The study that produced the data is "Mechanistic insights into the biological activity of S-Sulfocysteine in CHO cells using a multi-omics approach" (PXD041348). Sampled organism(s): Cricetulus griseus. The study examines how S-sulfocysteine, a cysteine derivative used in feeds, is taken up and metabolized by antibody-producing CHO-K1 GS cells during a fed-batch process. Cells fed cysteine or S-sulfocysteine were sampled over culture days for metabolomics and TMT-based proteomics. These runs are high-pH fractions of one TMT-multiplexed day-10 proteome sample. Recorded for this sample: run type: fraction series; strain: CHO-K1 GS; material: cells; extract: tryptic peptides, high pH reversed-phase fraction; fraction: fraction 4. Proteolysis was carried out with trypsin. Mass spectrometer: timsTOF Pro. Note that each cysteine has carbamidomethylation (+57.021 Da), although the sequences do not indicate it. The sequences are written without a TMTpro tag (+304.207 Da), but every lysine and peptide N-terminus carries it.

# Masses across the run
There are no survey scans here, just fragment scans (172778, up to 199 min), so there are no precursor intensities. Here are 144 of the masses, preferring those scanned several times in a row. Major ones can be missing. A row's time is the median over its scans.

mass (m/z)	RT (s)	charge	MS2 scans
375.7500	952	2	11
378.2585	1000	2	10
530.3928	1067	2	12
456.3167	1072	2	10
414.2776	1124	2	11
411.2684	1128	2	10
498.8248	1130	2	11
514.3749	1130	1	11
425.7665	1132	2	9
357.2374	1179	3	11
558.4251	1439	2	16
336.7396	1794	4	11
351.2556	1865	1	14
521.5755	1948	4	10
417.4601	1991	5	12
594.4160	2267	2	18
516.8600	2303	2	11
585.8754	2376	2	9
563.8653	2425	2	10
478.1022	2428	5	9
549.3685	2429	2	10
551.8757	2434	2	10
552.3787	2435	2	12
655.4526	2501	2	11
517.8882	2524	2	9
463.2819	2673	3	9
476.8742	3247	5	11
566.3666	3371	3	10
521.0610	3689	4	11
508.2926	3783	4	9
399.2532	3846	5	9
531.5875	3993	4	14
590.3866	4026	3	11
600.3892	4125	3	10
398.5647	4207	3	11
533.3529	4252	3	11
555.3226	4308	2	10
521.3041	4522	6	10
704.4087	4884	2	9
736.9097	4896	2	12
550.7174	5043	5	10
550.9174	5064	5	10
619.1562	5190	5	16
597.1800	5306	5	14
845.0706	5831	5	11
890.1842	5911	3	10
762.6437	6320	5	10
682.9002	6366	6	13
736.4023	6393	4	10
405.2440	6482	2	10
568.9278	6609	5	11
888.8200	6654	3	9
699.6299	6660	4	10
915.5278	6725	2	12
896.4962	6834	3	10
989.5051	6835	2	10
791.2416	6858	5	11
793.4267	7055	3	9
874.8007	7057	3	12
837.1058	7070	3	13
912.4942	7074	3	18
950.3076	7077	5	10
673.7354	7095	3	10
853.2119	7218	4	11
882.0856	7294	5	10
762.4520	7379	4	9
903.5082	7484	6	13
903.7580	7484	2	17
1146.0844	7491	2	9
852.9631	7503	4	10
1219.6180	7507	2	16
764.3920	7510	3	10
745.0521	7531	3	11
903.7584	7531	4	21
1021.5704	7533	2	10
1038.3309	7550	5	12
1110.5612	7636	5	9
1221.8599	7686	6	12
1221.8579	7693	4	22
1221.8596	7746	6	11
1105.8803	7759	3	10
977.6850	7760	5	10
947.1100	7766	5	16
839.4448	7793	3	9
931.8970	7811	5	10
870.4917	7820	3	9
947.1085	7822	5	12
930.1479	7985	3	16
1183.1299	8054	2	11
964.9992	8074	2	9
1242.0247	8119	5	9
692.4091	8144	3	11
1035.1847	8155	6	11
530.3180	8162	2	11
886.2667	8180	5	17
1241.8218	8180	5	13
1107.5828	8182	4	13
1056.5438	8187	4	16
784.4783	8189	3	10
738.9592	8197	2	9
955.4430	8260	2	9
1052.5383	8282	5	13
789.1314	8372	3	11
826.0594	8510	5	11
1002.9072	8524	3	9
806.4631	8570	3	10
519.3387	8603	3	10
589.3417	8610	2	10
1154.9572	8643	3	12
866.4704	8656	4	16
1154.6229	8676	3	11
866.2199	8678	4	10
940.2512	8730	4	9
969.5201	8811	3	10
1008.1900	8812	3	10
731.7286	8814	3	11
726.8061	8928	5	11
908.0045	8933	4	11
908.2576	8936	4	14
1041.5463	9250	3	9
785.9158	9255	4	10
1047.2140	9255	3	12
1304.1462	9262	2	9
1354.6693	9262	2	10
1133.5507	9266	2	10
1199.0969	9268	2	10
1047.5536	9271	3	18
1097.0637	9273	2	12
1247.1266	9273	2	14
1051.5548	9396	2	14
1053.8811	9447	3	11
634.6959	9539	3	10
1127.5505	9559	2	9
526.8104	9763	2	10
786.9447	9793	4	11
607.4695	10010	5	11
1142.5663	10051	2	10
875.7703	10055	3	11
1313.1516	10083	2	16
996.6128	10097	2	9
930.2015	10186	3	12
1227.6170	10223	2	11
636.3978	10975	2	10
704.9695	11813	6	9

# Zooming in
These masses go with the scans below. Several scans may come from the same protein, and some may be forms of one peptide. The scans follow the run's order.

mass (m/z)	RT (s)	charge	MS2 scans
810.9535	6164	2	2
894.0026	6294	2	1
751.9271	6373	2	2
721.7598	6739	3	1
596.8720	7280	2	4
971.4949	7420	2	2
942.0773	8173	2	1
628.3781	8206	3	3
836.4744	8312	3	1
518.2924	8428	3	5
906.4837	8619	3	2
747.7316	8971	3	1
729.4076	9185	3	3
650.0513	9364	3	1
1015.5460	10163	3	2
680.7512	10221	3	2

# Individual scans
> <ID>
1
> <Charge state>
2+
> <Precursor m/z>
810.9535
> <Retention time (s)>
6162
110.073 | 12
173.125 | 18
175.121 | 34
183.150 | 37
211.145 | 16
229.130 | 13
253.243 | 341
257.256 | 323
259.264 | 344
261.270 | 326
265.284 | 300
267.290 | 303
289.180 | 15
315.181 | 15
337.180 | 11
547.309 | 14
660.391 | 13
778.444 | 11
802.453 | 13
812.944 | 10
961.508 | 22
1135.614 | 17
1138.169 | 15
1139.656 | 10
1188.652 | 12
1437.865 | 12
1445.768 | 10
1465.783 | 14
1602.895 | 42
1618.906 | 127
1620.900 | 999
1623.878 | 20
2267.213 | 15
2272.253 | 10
Call: QNISLSAPIMSR
Estimated confidence: fairly confident
Ions assigned: 175.121 y1+ | 961.508 y9+ | 1188.652 y11+ | 547.309 b2+ | 660.391 b3+ | 802.453 prec-NH3++ | 1620.900 prec+

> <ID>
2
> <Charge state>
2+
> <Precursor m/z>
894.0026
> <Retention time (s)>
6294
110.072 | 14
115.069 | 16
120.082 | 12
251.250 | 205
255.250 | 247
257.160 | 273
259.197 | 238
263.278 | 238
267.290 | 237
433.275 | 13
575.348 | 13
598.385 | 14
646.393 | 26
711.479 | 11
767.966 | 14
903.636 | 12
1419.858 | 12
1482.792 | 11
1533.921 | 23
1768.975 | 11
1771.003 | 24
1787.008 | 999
Call: QAAAAACQLFK
Estimated confidence: fairly confident
Ions assigned: 598.385 y2+ | 711.479 y3+ | 433.275 b1+ | 575.348 b3+ | 646.393 b4+ | 120.082 imm F

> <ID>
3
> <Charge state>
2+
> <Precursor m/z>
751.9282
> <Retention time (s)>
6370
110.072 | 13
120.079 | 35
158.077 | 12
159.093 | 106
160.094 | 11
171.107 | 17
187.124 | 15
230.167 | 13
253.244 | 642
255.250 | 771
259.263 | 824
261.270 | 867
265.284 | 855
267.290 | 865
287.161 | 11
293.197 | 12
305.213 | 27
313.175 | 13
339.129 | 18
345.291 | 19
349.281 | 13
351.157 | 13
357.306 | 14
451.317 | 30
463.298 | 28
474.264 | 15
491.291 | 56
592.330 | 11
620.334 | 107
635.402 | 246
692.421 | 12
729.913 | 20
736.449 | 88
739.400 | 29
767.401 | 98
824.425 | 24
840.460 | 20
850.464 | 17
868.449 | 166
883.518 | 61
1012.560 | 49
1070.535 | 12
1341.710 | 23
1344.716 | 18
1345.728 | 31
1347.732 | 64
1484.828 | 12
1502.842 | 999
Call: WEFTPSK
Estimated confidence: fairly confident
Ions assigned: 451.317 y1+ | 635.402 y3+ | 736.449 y4+ | 883.518 y5+ | 1012.560 y6+ | 491.291 b1+ | 620.334 b2+ | 767.401 b3+ | 868.449 b4+ | 463.298 a1+ | 739.400 a3+ | 1502.842 prec+ | 120.079 imm F | 159.093 imm W | 305.213 cleaved tag

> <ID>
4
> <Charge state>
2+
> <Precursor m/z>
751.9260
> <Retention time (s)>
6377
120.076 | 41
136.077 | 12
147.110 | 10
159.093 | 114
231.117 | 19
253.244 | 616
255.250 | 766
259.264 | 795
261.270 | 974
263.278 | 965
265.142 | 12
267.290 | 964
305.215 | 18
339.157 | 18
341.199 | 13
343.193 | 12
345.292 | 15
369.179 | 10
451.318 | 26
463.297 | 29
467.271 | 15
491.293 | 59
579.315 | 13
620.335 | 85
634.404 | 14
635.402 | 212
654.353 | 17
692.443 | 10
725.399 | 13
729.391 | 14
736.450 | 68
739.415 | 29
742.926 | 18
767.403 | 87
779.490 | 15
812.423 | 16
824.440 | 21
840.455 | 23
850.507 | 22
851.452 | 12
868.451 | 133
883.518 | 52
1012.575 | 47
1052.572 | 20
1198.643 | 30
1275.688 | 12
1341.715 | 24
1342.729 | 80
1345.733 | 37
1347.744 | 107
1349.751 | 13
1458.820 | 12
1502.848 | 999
The same precursor as scan 3 and at about the same time. The peaks in common include scan 3's b1+, b2+, b3+, b4+, y1+, y3+, y4+ and y5+.
Call: WEFTPSK
Estimated confidence: fairly confident
Ions assigned: 451.318 y1+ | 635.402 y3+ | 736.450 y4+ | 883.518 y5+ | 491.293 b1+ | 620.335 b2+ | 767.403 b3+ | 868.451 b4+ | 463.297 a1+ | 739.415 a3+ | 840.455 a4+ | 742.926 prec-H2O++ | 1502.848 prec+ | 159.093 imm W | 305.215 cleaved tag

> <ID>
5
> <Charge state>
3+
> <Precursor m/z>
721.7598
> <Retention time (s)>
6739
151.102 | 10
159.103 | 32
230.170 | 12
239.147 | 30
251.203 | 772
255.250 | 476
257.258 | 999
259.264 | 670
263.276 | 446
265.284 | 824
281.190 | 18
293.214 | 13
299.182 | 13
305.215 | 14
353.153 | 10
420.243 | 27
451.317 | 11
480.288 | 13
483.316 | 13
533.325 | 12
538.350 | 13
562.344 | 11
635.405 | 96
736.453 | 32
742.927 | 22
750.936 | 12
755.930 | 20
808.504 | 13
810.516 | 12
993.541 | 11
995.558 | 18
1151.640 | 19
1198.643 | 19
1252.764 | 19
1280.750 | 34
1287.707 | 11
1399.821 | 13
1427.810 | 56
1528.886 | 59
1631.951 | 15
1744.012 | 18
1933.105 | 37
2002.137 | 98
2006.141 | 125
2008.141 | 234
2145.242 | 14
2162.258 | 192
Relative to scan 3, this peptide measures about 660.42 Da heavier. The peaks in common include that scan's y1+, y3+ and y4+. Moved by the same mass: that scan's b2+ to 1280.750 (b5+ here), b3+ to 1427.810 (b6+ here), b4+ to 1528.886 (b7+ here).
Call: DIKWEFTPSK
Estimated confidence: fairly confident
Ions assigned: 451.317 y1+ | 538.350 y2+ | 635.405 y3+ | 736.453 y4+ | 1198.643 y7+ | 1744.012 y9+ | 420.243 b1+ | 533.325 b2+ | 483.316 b3++ | 1280.750 b5+ | 1427.810 b6+ | 1528.886 b7+ | 755.930 b7-H2O++ | 1399.821 a6+ | 305.215 cleaved tag

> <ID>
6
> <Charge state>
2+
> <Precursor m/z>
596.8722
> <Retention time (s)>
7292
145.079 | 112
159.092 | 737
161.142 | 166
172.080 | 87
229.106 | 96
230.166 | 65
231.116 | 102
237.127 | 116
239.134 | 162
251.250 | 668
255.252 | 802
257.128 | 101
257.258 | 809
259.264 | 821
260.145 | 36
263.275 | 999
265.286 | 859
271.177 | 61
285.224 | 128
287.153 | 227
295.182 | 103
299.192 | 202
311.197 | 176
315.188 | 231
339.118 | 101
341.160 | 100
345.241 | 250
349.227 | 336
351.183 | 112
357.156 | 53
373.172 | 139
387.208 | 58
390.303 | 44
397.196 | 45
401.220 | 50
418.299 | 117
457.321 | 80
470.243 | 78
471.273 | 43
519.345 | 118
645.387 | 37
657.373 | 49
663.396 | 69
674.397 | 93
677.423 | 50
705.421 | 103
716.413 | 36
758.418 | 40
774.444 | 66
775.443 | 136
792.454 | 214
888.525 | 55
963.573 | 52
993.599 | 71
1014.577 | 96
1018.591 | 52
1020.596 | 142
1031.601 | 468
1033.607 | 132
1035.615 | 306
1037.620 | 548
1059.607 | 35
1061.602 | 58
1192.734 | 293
Call: ITWSIIR
Estimated confidence: fairly confident
Ions assigned: 674.397 y5+ | 775.443 y6+ | 418.299 b1+ | 519.345 b2+ | 705.421 b3+ | 792.454 b4+ | 271.177 y2-NH3+ | 657.373 y5-NH3+ | 758.418 y6-NH3+ | 774.444 b4-H2O+ | 390.303 a1+ | 677.423 a3+ | 1192.734 prec+ | 159.092 imm W

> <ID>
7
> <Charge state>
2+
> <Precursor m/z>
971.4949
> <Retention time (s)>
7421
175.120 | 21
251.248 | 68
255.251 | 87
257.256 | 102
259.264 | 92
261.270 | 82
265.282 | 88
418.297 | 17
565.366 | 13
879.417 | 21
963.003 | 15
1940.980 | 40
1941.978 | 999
Call: IFANTPDSGCVLGMR
Estimated confidence: fairly confident
Ions assigned: 175.120 y1+ | 879.417 y8+ | 418.297 b1+ | 565.366 b2+ | 1941.978 prec+

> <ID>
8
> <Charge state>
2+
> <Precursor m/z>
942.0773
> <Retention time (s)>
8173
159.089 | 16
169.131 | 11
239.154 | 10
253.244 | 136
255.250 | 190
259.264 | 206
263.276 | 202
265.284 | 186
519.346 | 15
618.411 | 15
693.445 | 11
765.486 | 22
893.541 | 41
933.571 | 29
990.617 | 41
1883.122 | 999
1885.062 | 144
Call: TLVFQPVTELK
Estimated confidence: fairly confident
Ions assigned: 693.445 y3+ | 990.617 y6+ | 519.346 b2+ | 618.411 b3+ | 765.486 b4+ | 893.541 b5+ | 933.571 prec-NH3++

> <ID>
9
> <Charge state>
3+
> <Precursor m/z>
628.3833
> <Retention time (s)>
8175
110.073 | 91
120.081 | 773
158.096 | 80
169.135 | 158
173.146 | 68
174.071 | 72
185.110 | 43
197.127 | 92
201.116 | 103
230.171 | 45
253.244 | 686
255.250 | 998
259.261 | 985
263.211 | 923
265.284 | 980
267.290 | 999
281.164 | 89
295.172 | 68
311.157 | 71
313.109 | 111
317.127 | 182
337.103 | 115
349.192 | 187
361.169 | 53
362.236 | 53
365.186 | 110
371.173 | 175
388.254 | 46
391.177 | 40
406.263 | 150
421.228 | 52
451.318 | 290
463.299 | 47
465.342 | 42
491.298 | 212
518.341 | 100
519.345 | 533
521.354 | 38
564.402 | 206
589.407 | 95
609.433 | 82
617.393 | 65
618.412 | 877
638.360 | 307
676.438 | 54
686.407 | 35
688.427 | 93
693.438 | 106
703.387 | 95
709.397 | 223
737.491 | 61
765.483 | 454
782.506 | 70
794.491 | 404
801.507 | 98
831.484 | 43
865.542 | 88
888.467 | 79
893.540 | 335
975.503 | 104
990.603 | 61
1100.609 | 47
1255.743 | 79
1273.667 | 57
The same neutral mass as scan 8, at another charge and at about the same time. The peaks in common include that scan's b2+, b3+, b4+, b5+ and y3+.
Call: TLVFQPVTELK
Estimated confidence: confident
Ions assigned: 451.318 y1+ | 564.402 y2+ | 693.438 y3+ | 794.491 y4+ | 406.263 b1+ | 519.345 b2+ | 618.412 b3+ | 765.483 b4+ | 893.540 b5+ | 737.491 a4+ | 865.542 a5+ | 120.081 imm F

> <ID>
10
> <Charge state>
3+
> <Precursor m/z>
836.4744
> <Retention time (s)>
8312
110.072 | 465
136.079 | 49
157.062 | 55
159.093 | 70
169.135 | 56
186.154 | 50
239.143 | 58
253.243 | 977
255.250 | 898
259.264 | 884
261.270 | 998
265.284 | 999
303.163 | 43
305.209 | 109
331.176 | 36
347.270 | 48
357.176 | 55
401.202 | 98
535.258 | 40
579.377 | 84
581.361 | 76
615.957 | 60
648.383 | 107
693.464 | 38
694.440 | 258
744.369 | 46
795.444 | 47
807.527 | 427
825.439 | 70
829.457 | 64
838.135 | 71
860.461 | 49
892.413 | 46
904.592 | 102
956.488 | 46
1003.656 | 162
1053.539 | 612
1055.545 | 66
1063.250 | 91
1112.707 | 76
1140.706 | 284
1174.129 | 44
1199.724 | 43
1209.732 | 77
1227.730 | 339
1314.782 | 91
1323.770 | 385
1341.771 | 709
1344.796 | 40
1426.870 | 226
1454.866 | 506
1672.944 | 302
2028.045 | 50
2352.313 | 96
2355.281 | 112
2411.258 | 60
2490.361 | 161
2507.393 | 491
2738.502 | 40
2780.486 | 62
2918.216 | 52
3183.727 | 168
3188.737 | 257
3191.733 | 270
Call: YLILPVHSNIPMMDQK
Estimated confidence: confident
Ions assigned: 579.377 y2+ | 825.439 y4+ | 956.488 y5+ | 1053.539 y6+ | 581.361 b2+ | 694.440 b3+ | 807.527 b4+ | 904.592 b5+ | 1003.656 b6+ | 1140.706 b7+ | 1227.730 b8+ | 1341.771 b9+ | 1454.866 b10+ | 744.369 y10-NH3++ | 1209.732 b8-H2O+ | 1323.770 b9-H2O+ | 1112.707 a7+ | 1426.870 a10+ | 2507.393 prec+ | 535.258 int. PVHSN | 110.072 imm H

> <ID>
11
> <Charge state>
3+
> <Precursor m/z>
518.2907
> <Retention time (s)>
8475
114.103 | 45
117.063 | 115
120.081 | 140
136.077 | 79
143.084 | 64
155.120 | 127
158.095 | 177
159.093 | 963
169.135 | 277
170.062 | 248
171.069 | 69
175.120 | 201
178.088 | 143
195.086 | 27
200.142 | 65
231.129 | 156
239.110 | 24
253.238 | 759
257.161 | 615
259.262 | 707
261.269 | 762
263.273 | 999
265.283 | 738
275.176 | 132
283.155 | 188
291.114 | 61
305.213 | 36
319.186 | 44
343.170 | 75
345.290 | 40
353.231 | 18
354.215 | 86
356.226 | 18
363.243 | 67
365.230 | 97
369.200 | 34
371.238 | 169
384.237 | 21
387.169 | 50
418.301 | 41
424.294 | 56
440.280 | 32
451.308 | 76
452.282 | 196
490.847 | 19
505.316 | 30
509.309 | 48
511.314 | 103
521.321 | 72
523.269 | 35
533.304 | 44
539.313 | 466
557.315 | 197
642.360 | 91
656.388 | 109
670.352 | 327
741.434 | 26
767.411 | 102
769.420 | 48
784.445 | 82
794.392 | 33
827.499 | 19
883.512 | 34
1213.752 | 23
Call: FSMVQVWPVR
Estimated confidence: confident
Ions assigned: 175.120 y1+ | 371.238 y3+ | 557.315 y4+ | 656.388 y5+ | 784.445 y6+ | 883.512 y7+ | 452.282 b1+ | 539.313 b2+ | 670.352 b3+ | 769.420 b4+ | 257.161 y2-NH3+ | 353.231 y3-H2O+ | 354.215 y3-NH3+ | 767.411 y6-NH3+ | 511.314 a2+ | 642.360 a3+ | 120.081 imm F | 159.093 imm W | 305.213 cleaved tag

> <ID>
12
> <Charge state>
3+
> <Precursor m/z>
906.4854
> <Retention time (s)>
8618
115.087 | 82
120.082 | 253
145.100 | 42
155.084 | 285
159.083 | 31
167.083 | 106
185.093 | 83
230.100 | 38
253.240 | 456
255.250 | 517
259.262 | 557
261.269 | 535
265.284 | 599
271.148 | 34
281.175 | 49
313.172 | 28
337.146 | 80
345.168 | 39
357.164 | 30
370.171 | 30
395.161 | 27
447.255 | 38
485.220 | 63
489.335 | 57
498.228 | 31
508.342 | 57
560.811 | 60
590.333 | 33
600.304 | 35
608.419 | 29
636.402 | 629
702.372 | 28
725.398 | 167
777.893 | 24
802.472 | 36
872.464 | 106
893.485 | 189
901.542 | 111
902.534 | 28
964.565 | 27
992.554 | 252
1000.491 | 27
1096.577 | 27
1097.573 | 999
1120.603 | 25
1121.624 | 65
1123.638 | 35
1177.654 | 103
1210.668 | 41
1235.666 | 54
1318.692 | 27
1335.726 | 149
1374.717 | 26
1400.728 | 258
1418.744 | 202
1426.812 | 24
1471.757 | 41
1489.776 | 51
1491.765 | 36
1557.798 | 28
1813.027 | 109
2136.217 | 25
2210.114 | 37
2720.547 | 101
Call: ALFPCVQGGTTAIPGAFGCGK
Estimated confidence: confident
Ions assigned: 508.342 y2+ | 725.398 y4+ | 872.464 y5+ | 1097.573 y8+ | 1210.668 y9+ | 489.335 b2+ | 636.402 b3+ | 893.485 b5+ | 992.554 b6+ | 1120.603 b7+ | 1177.654 b8+ | 1335.726 b10+ | 2210.114 b19+ | 1318.692 b10-NH3+ | 1418.744 b11-H2O+ | 1489.776 b12-H2O+ | 608.419 a3+ | 964.565 a6+ | 485.220 int. PCVQ | 120.082 imm F

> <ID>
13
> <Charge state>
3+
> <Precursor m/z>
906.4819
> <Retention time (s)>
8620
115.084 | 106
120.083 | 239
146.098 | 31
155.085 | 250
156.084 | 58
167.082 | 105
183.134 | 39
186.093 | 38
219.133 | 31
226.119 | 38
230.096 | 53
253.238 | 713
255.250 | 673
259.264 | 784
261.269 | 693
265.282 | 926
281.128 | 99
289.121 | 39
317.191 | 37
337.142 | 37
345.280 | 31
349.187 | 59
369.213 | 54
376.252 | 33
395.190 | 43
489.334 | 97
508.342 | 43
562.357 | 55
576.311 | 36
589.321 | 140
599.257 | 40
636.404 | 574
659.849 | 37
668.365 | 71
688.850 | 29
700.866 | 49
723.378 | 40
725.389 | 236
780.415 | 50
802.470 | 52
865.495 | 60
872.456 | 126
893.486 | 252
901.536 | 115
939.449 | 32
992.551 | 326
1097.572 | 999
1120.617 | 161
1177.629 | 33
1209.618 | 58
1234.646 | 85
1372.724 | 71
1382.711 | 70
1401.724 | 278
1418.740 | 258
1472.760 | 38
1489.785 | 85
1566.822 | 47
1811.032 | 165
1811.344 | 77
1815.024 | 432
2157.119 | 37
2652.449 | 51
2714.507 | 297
Same precursor as scan 12 and at about the same time. Shared peaks include that scan's b5+, b6+, b7+, b8+, y2+, y4+, y5+ and y8+.
Call: ALFPCVQGGTTAIPGAFGCGK
Estimated confidence: confident
Ions assigned: 508.342 y2+ | 668.365 y3+ | 725.389 y4+ | 872.456 y5+ | 1097.572 y8+ | 376.252 b1+ | 489.334 b2+ | 636.404 b3+ | 893.486 b5+ | 992.551 b6+ | 1120.617 b7+ | 1177.629 b8+ | 1234.646 b9+ | 1418.740 b11-H2O+ | 1489.785 b12-H2O+ | 865.495 a5+ | 226.119 int. PGA | 599.257 int. PCVQGG | 120.083 imm F

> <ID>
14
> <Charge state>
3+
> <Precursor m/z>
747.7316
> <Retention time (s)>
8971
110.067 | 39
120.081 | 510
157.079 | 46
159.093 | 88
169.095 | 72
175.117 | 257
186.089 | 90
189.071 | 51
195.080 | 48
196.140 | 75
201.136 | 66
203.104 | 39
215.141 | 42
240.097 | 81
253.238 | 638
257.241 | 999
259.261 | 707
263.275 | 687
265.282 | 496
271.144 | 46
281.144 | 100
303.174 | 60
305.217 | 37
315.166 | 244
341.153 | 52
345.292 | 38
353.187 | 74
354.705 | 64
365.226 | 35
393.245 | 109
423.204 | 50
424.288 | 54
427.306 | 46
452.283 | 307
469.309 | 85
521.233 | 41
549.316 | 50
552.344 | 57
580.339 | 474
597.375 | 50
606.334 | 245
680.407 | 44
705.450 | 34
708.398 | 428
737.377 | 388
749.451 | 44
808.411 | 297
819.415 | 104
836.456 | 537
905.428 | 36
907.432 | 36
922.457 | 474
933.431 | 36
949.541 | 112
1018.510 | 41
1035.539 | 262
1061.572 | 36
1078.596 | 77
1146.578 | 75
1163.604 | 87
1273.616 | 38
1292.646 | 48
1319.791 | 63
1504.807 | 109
Call: FQQQLEQLNAMGFINR
Estimated confidence: confident
Ions assigned: 175.117 y1+ | 549.316 y4+ | 606.334 y5+ | 737.377 y6+ | 808.411 y7+ | 922.457 y8+ | 1035.539 y9+ | 1163.604 y10+ | 1292.646 y11+ | 452.283 b1+ | 580.339 b2+ | 708.398 b3+ | 836.456 b4+ | 949.541 b5+ | 1078.596 b6+ | 1504.807 b10+ | 905.428 y8-NH3+ | 1018.510 y9-NH3+ | 1146.578 y10-NH3+ | 424.288 a1+ | 552.344 a2+ | 680.407 a3+ | 186.089 int. NA | 189.071 int. MG | 120.081 imm F

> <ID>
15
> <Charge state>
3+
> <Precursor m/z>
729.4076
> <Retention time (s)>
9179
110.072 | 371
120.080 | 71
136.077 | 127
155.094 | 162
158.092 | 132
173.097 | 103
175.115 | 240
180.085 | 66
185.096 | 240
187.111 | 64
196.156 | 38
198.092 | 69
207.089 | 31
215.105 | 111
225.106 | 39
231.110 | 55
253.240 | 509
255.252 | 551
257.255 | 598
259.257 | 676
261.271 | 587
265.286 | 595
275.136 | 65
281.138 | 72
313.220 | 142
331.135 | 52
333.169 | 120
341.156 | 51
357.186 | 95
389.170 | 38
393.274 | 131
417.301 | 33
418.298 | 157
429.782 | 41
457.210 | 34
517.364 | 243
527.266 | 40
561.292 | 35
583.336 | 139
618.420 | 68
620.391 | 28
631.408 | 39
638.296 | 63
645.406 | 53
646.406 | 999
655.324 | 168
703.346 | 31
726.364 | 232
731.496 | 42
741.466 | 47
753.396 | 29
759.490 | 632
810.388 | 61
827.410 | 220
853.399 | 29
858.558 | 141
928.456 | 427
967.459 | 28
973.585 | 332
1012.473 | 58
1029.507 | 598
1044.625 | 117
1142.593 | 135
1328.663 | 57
Call: IVEIVDAITTTAQSHQR
Estimated confidence: confident
Ions assigned: 527.266 y4+ | 655.324 y5+ | 726.364 y6+ | 827.410 y7+ | 928.456 y8+ | 1029.507 y9+ | 1142.593 y10+ | 1328.663 y12+ | 418.298 b1+ | 517.364 b2+ | 646.406 b3+ | 759.490 b4+ | 858.558 b5+ | 973.585 b6+ | 1044.625 b7+ | 158.092 y1-NH3+ | 638.296 y5-NH3+ | 810.388 y7-NH3+ | 1012.473 y9-NH3+ | 731.496 a4+ | 110.072 imm H

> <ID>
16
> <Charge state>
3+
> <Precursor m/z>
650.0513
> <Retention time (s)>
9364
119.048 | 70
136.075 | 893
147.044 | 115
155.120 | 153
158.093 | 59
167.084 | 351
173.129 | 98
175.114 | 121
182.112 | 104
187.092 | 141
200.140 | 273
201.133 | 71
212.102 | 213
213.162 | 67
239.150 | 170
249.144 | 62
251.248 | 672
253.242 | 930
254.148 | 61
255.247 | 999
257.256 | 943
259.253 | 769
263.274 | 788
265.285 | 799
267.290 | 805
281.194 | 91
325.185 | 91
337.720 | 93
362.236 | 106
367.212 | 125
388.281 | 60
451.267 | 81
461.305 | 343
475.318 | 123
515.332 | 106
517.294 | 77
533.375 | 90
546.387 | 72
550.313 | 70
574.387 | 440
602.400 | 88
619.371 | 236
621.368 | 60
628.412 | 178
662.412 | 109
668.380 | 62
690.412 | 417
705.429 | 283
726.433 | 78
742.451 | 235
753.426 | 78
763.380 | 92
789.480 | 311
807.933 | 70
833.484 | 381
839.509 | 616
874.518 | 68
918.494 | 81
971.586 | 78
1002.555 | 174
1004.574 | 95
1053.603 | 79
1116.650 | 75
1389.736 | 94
Call: GVLMAGLYPNLIQVR
Estimated confidence: confident
Ions assigned: 515.332 y4+ | 628.412 y5+ | 742.451 y6+ | 839.509 y7+ | 362.236 b1+ | 461.305 b2+ | 574.387 b3+ | 705.429 b4+ | 833.484 b6+ | 158.093 y1-NH3+ | 546.387 a3+ | 325.185 int. PNL | 136.075 imm Y

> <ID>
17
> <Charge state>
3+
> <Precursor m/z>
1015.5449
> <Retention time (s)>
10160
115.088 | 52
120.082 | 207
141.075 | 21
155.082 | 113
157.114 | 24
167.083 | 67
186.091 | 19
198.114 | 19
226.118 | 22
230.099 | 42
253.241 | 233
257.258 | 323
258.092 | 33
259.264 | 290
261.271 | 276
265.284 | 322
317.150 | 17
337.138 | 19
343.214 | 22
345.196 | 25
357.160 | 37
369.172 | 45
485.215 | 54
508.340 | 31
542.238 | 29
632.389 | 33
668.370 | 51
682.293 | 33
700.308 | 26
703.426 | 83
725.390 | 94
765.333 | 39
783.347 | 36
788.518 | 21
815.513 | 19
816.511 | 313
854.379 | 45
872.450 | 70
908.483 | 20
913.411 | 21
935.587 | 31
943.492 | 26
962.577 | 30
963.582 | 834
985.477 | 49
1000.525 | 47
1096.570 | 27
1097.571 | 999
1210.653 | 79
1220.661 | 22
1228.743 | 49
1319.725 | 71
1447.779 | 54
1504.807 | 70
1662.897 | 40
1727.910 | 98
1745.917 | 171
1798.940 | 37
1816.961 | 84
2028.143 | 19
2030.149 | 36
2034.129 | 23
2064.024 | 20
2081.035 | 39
Compared with scan 12, this peptide measures about 327.18 Da heavier. Recurring here: that scan's y2+, y4+, y5+, y8+ and y9+. Moved by the same mass: scan 12's b2+ to 816.511 (b5+ here), b3+ to 963.582 (b6+ here), b5+ to 1220.661 (b8+ here), b6+ to 1319.725 (b9+ here), b7+ to 1447.779 (b10+ here).
Call: VLDALFPCVQGGTTAIPGAFGCGK
Estimated confidence: confident
Ions assigned: 508.340 y2+ | 668.370 y3+ | 725.390 y4+ | 872.450 y5+ | 943.492 y6+ | 1000.525 y7+ | 1097.571 y8+ | 1210.653 y9+ | 632.389 b3+ | 703.426 b4+ | 816.511 b5+ | 963.582 b6+ | 1220.661 b8+ | 1319.725 b9+ | 1447.779 b10+ | 1504.807 b11+ | 1662.897 b13+ | 2064.024 y18-H2O+ | 1745.917 b14-H2O+ | 1816.961 b15-H2O+ | 788.518 a5+ | 935.587 a6+ | 155.082 int. PG | 226.118 int. PGA | 357.160 int. PCV | 485.215 int. PCVQ | 542.238 int. PCVQG | 120.082 imm F

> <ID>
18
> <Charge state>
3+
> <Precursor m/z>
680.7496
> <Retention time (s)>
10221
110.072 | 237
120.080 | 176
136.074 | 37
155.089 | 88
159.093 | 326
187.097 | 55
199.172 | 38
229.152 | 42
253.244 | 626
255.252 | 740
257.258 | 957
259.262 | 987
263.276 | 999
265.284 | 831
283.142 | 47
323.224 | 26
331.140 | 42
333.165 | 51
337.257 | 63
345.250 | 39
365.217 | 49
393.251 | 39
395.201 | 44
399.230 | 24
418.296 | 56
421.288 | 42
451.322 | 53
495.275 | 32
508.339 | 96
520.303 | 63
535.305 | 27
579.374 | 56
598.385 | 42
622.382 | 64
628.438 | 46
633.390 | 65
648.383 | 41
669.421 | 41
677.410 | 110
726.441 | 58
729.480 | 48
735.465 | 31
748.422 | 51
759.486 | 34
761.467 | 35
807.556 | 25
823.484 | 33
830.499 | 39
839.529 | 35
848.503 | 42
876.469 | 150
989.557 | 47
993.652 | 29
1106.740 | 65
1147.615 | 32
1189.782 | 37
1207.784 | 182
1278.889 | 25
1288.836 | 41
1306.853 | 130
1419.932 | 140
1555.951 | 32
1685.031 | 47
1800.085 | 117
Call: SQIDQLVLIFAGK
Estimated confidence: fairly confident
Ions assigned: 451.322 y1+ | 508.339 y2+ | 579.374 y3+ | 726.441 y4+ | 839.529 y5+ | 520.303 b2+ | 633.390 b3+ | 748.422 b4+ | 876.469 b5+ | 989.557 b6+ | 120.080 imm F

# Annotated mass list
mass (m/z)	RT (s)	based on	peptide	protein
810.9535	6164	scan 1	QNISLSAPIMSR	Lactase/phlorizin hydrolase (G3GZQ9)
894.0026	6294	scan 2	QAAAAACQLFK	Dhx30
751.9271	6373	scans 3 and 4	WEFTPSK	Atp6v1a
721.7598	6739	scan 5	DIKWEFTPSK	Atp6v1a
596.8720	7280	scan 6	ITWSIIR	Atp6v1a
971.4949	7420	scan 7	IFANTPDSGCVLGMR	Pfkm
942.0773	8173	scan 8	TLVFQPVTELK	Pfkm
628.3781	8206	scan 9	TLVFQPVTELK	Pfkm
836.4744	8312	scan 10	YLILPVHSNIPMMDQK	Dhx30
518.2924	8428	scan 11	FSMVQVWPVR	Atp6v1a
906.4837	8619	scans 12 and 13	ALFPCVQGGTTAIPGAFGCGK	Atp6v1a
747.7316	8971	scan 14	FQQQLEQLNAMGFINR	Ubqln2
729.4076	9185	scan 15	IVEIVDAITTTAQSHQR	Pfkm
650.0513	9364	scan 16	GVLMAGLYPNLIQVR	Dhx30
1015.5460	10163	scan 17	VLDALFPCVQGGTTAIPGAFGCGK	Atp6v1a
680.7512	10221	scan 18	SQIDQLVLIFAGK	Ubqln2

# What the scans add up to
- Scans 2, 10 and 16: 3 peptides of ATP-dependent RNA helicase DHX30 (Dhx30, A0A8C2M596). These scans cover residues 140-150, 727-742 and 1045-1059 of its 1222 residues.
- Scans 3, 4, 5, 6, 11, 12, 13 and 17: 6 peptides of V-type proton ATPase catalytic subunit A (Atp6v1a, G3H066). These scans cover residues 130-139, 203-212, 233-256 and 565-571 of its 617 residues.
- Scans 7, 8, 9 and 15: 3 peptides of ATP-dependent 6-phosphofructokinase (Pfkm, A0A061IK94). These scans cover residues 256-272, 771-785 and 788-798 of its 851 residues.
- Scans 14 and 18: 2 peptides of Ubiquilin-2 isoform X2 (Ubqln2, A0A9J7GK18). These scans cover residues 68-80 and 605-620 of its 647 residues.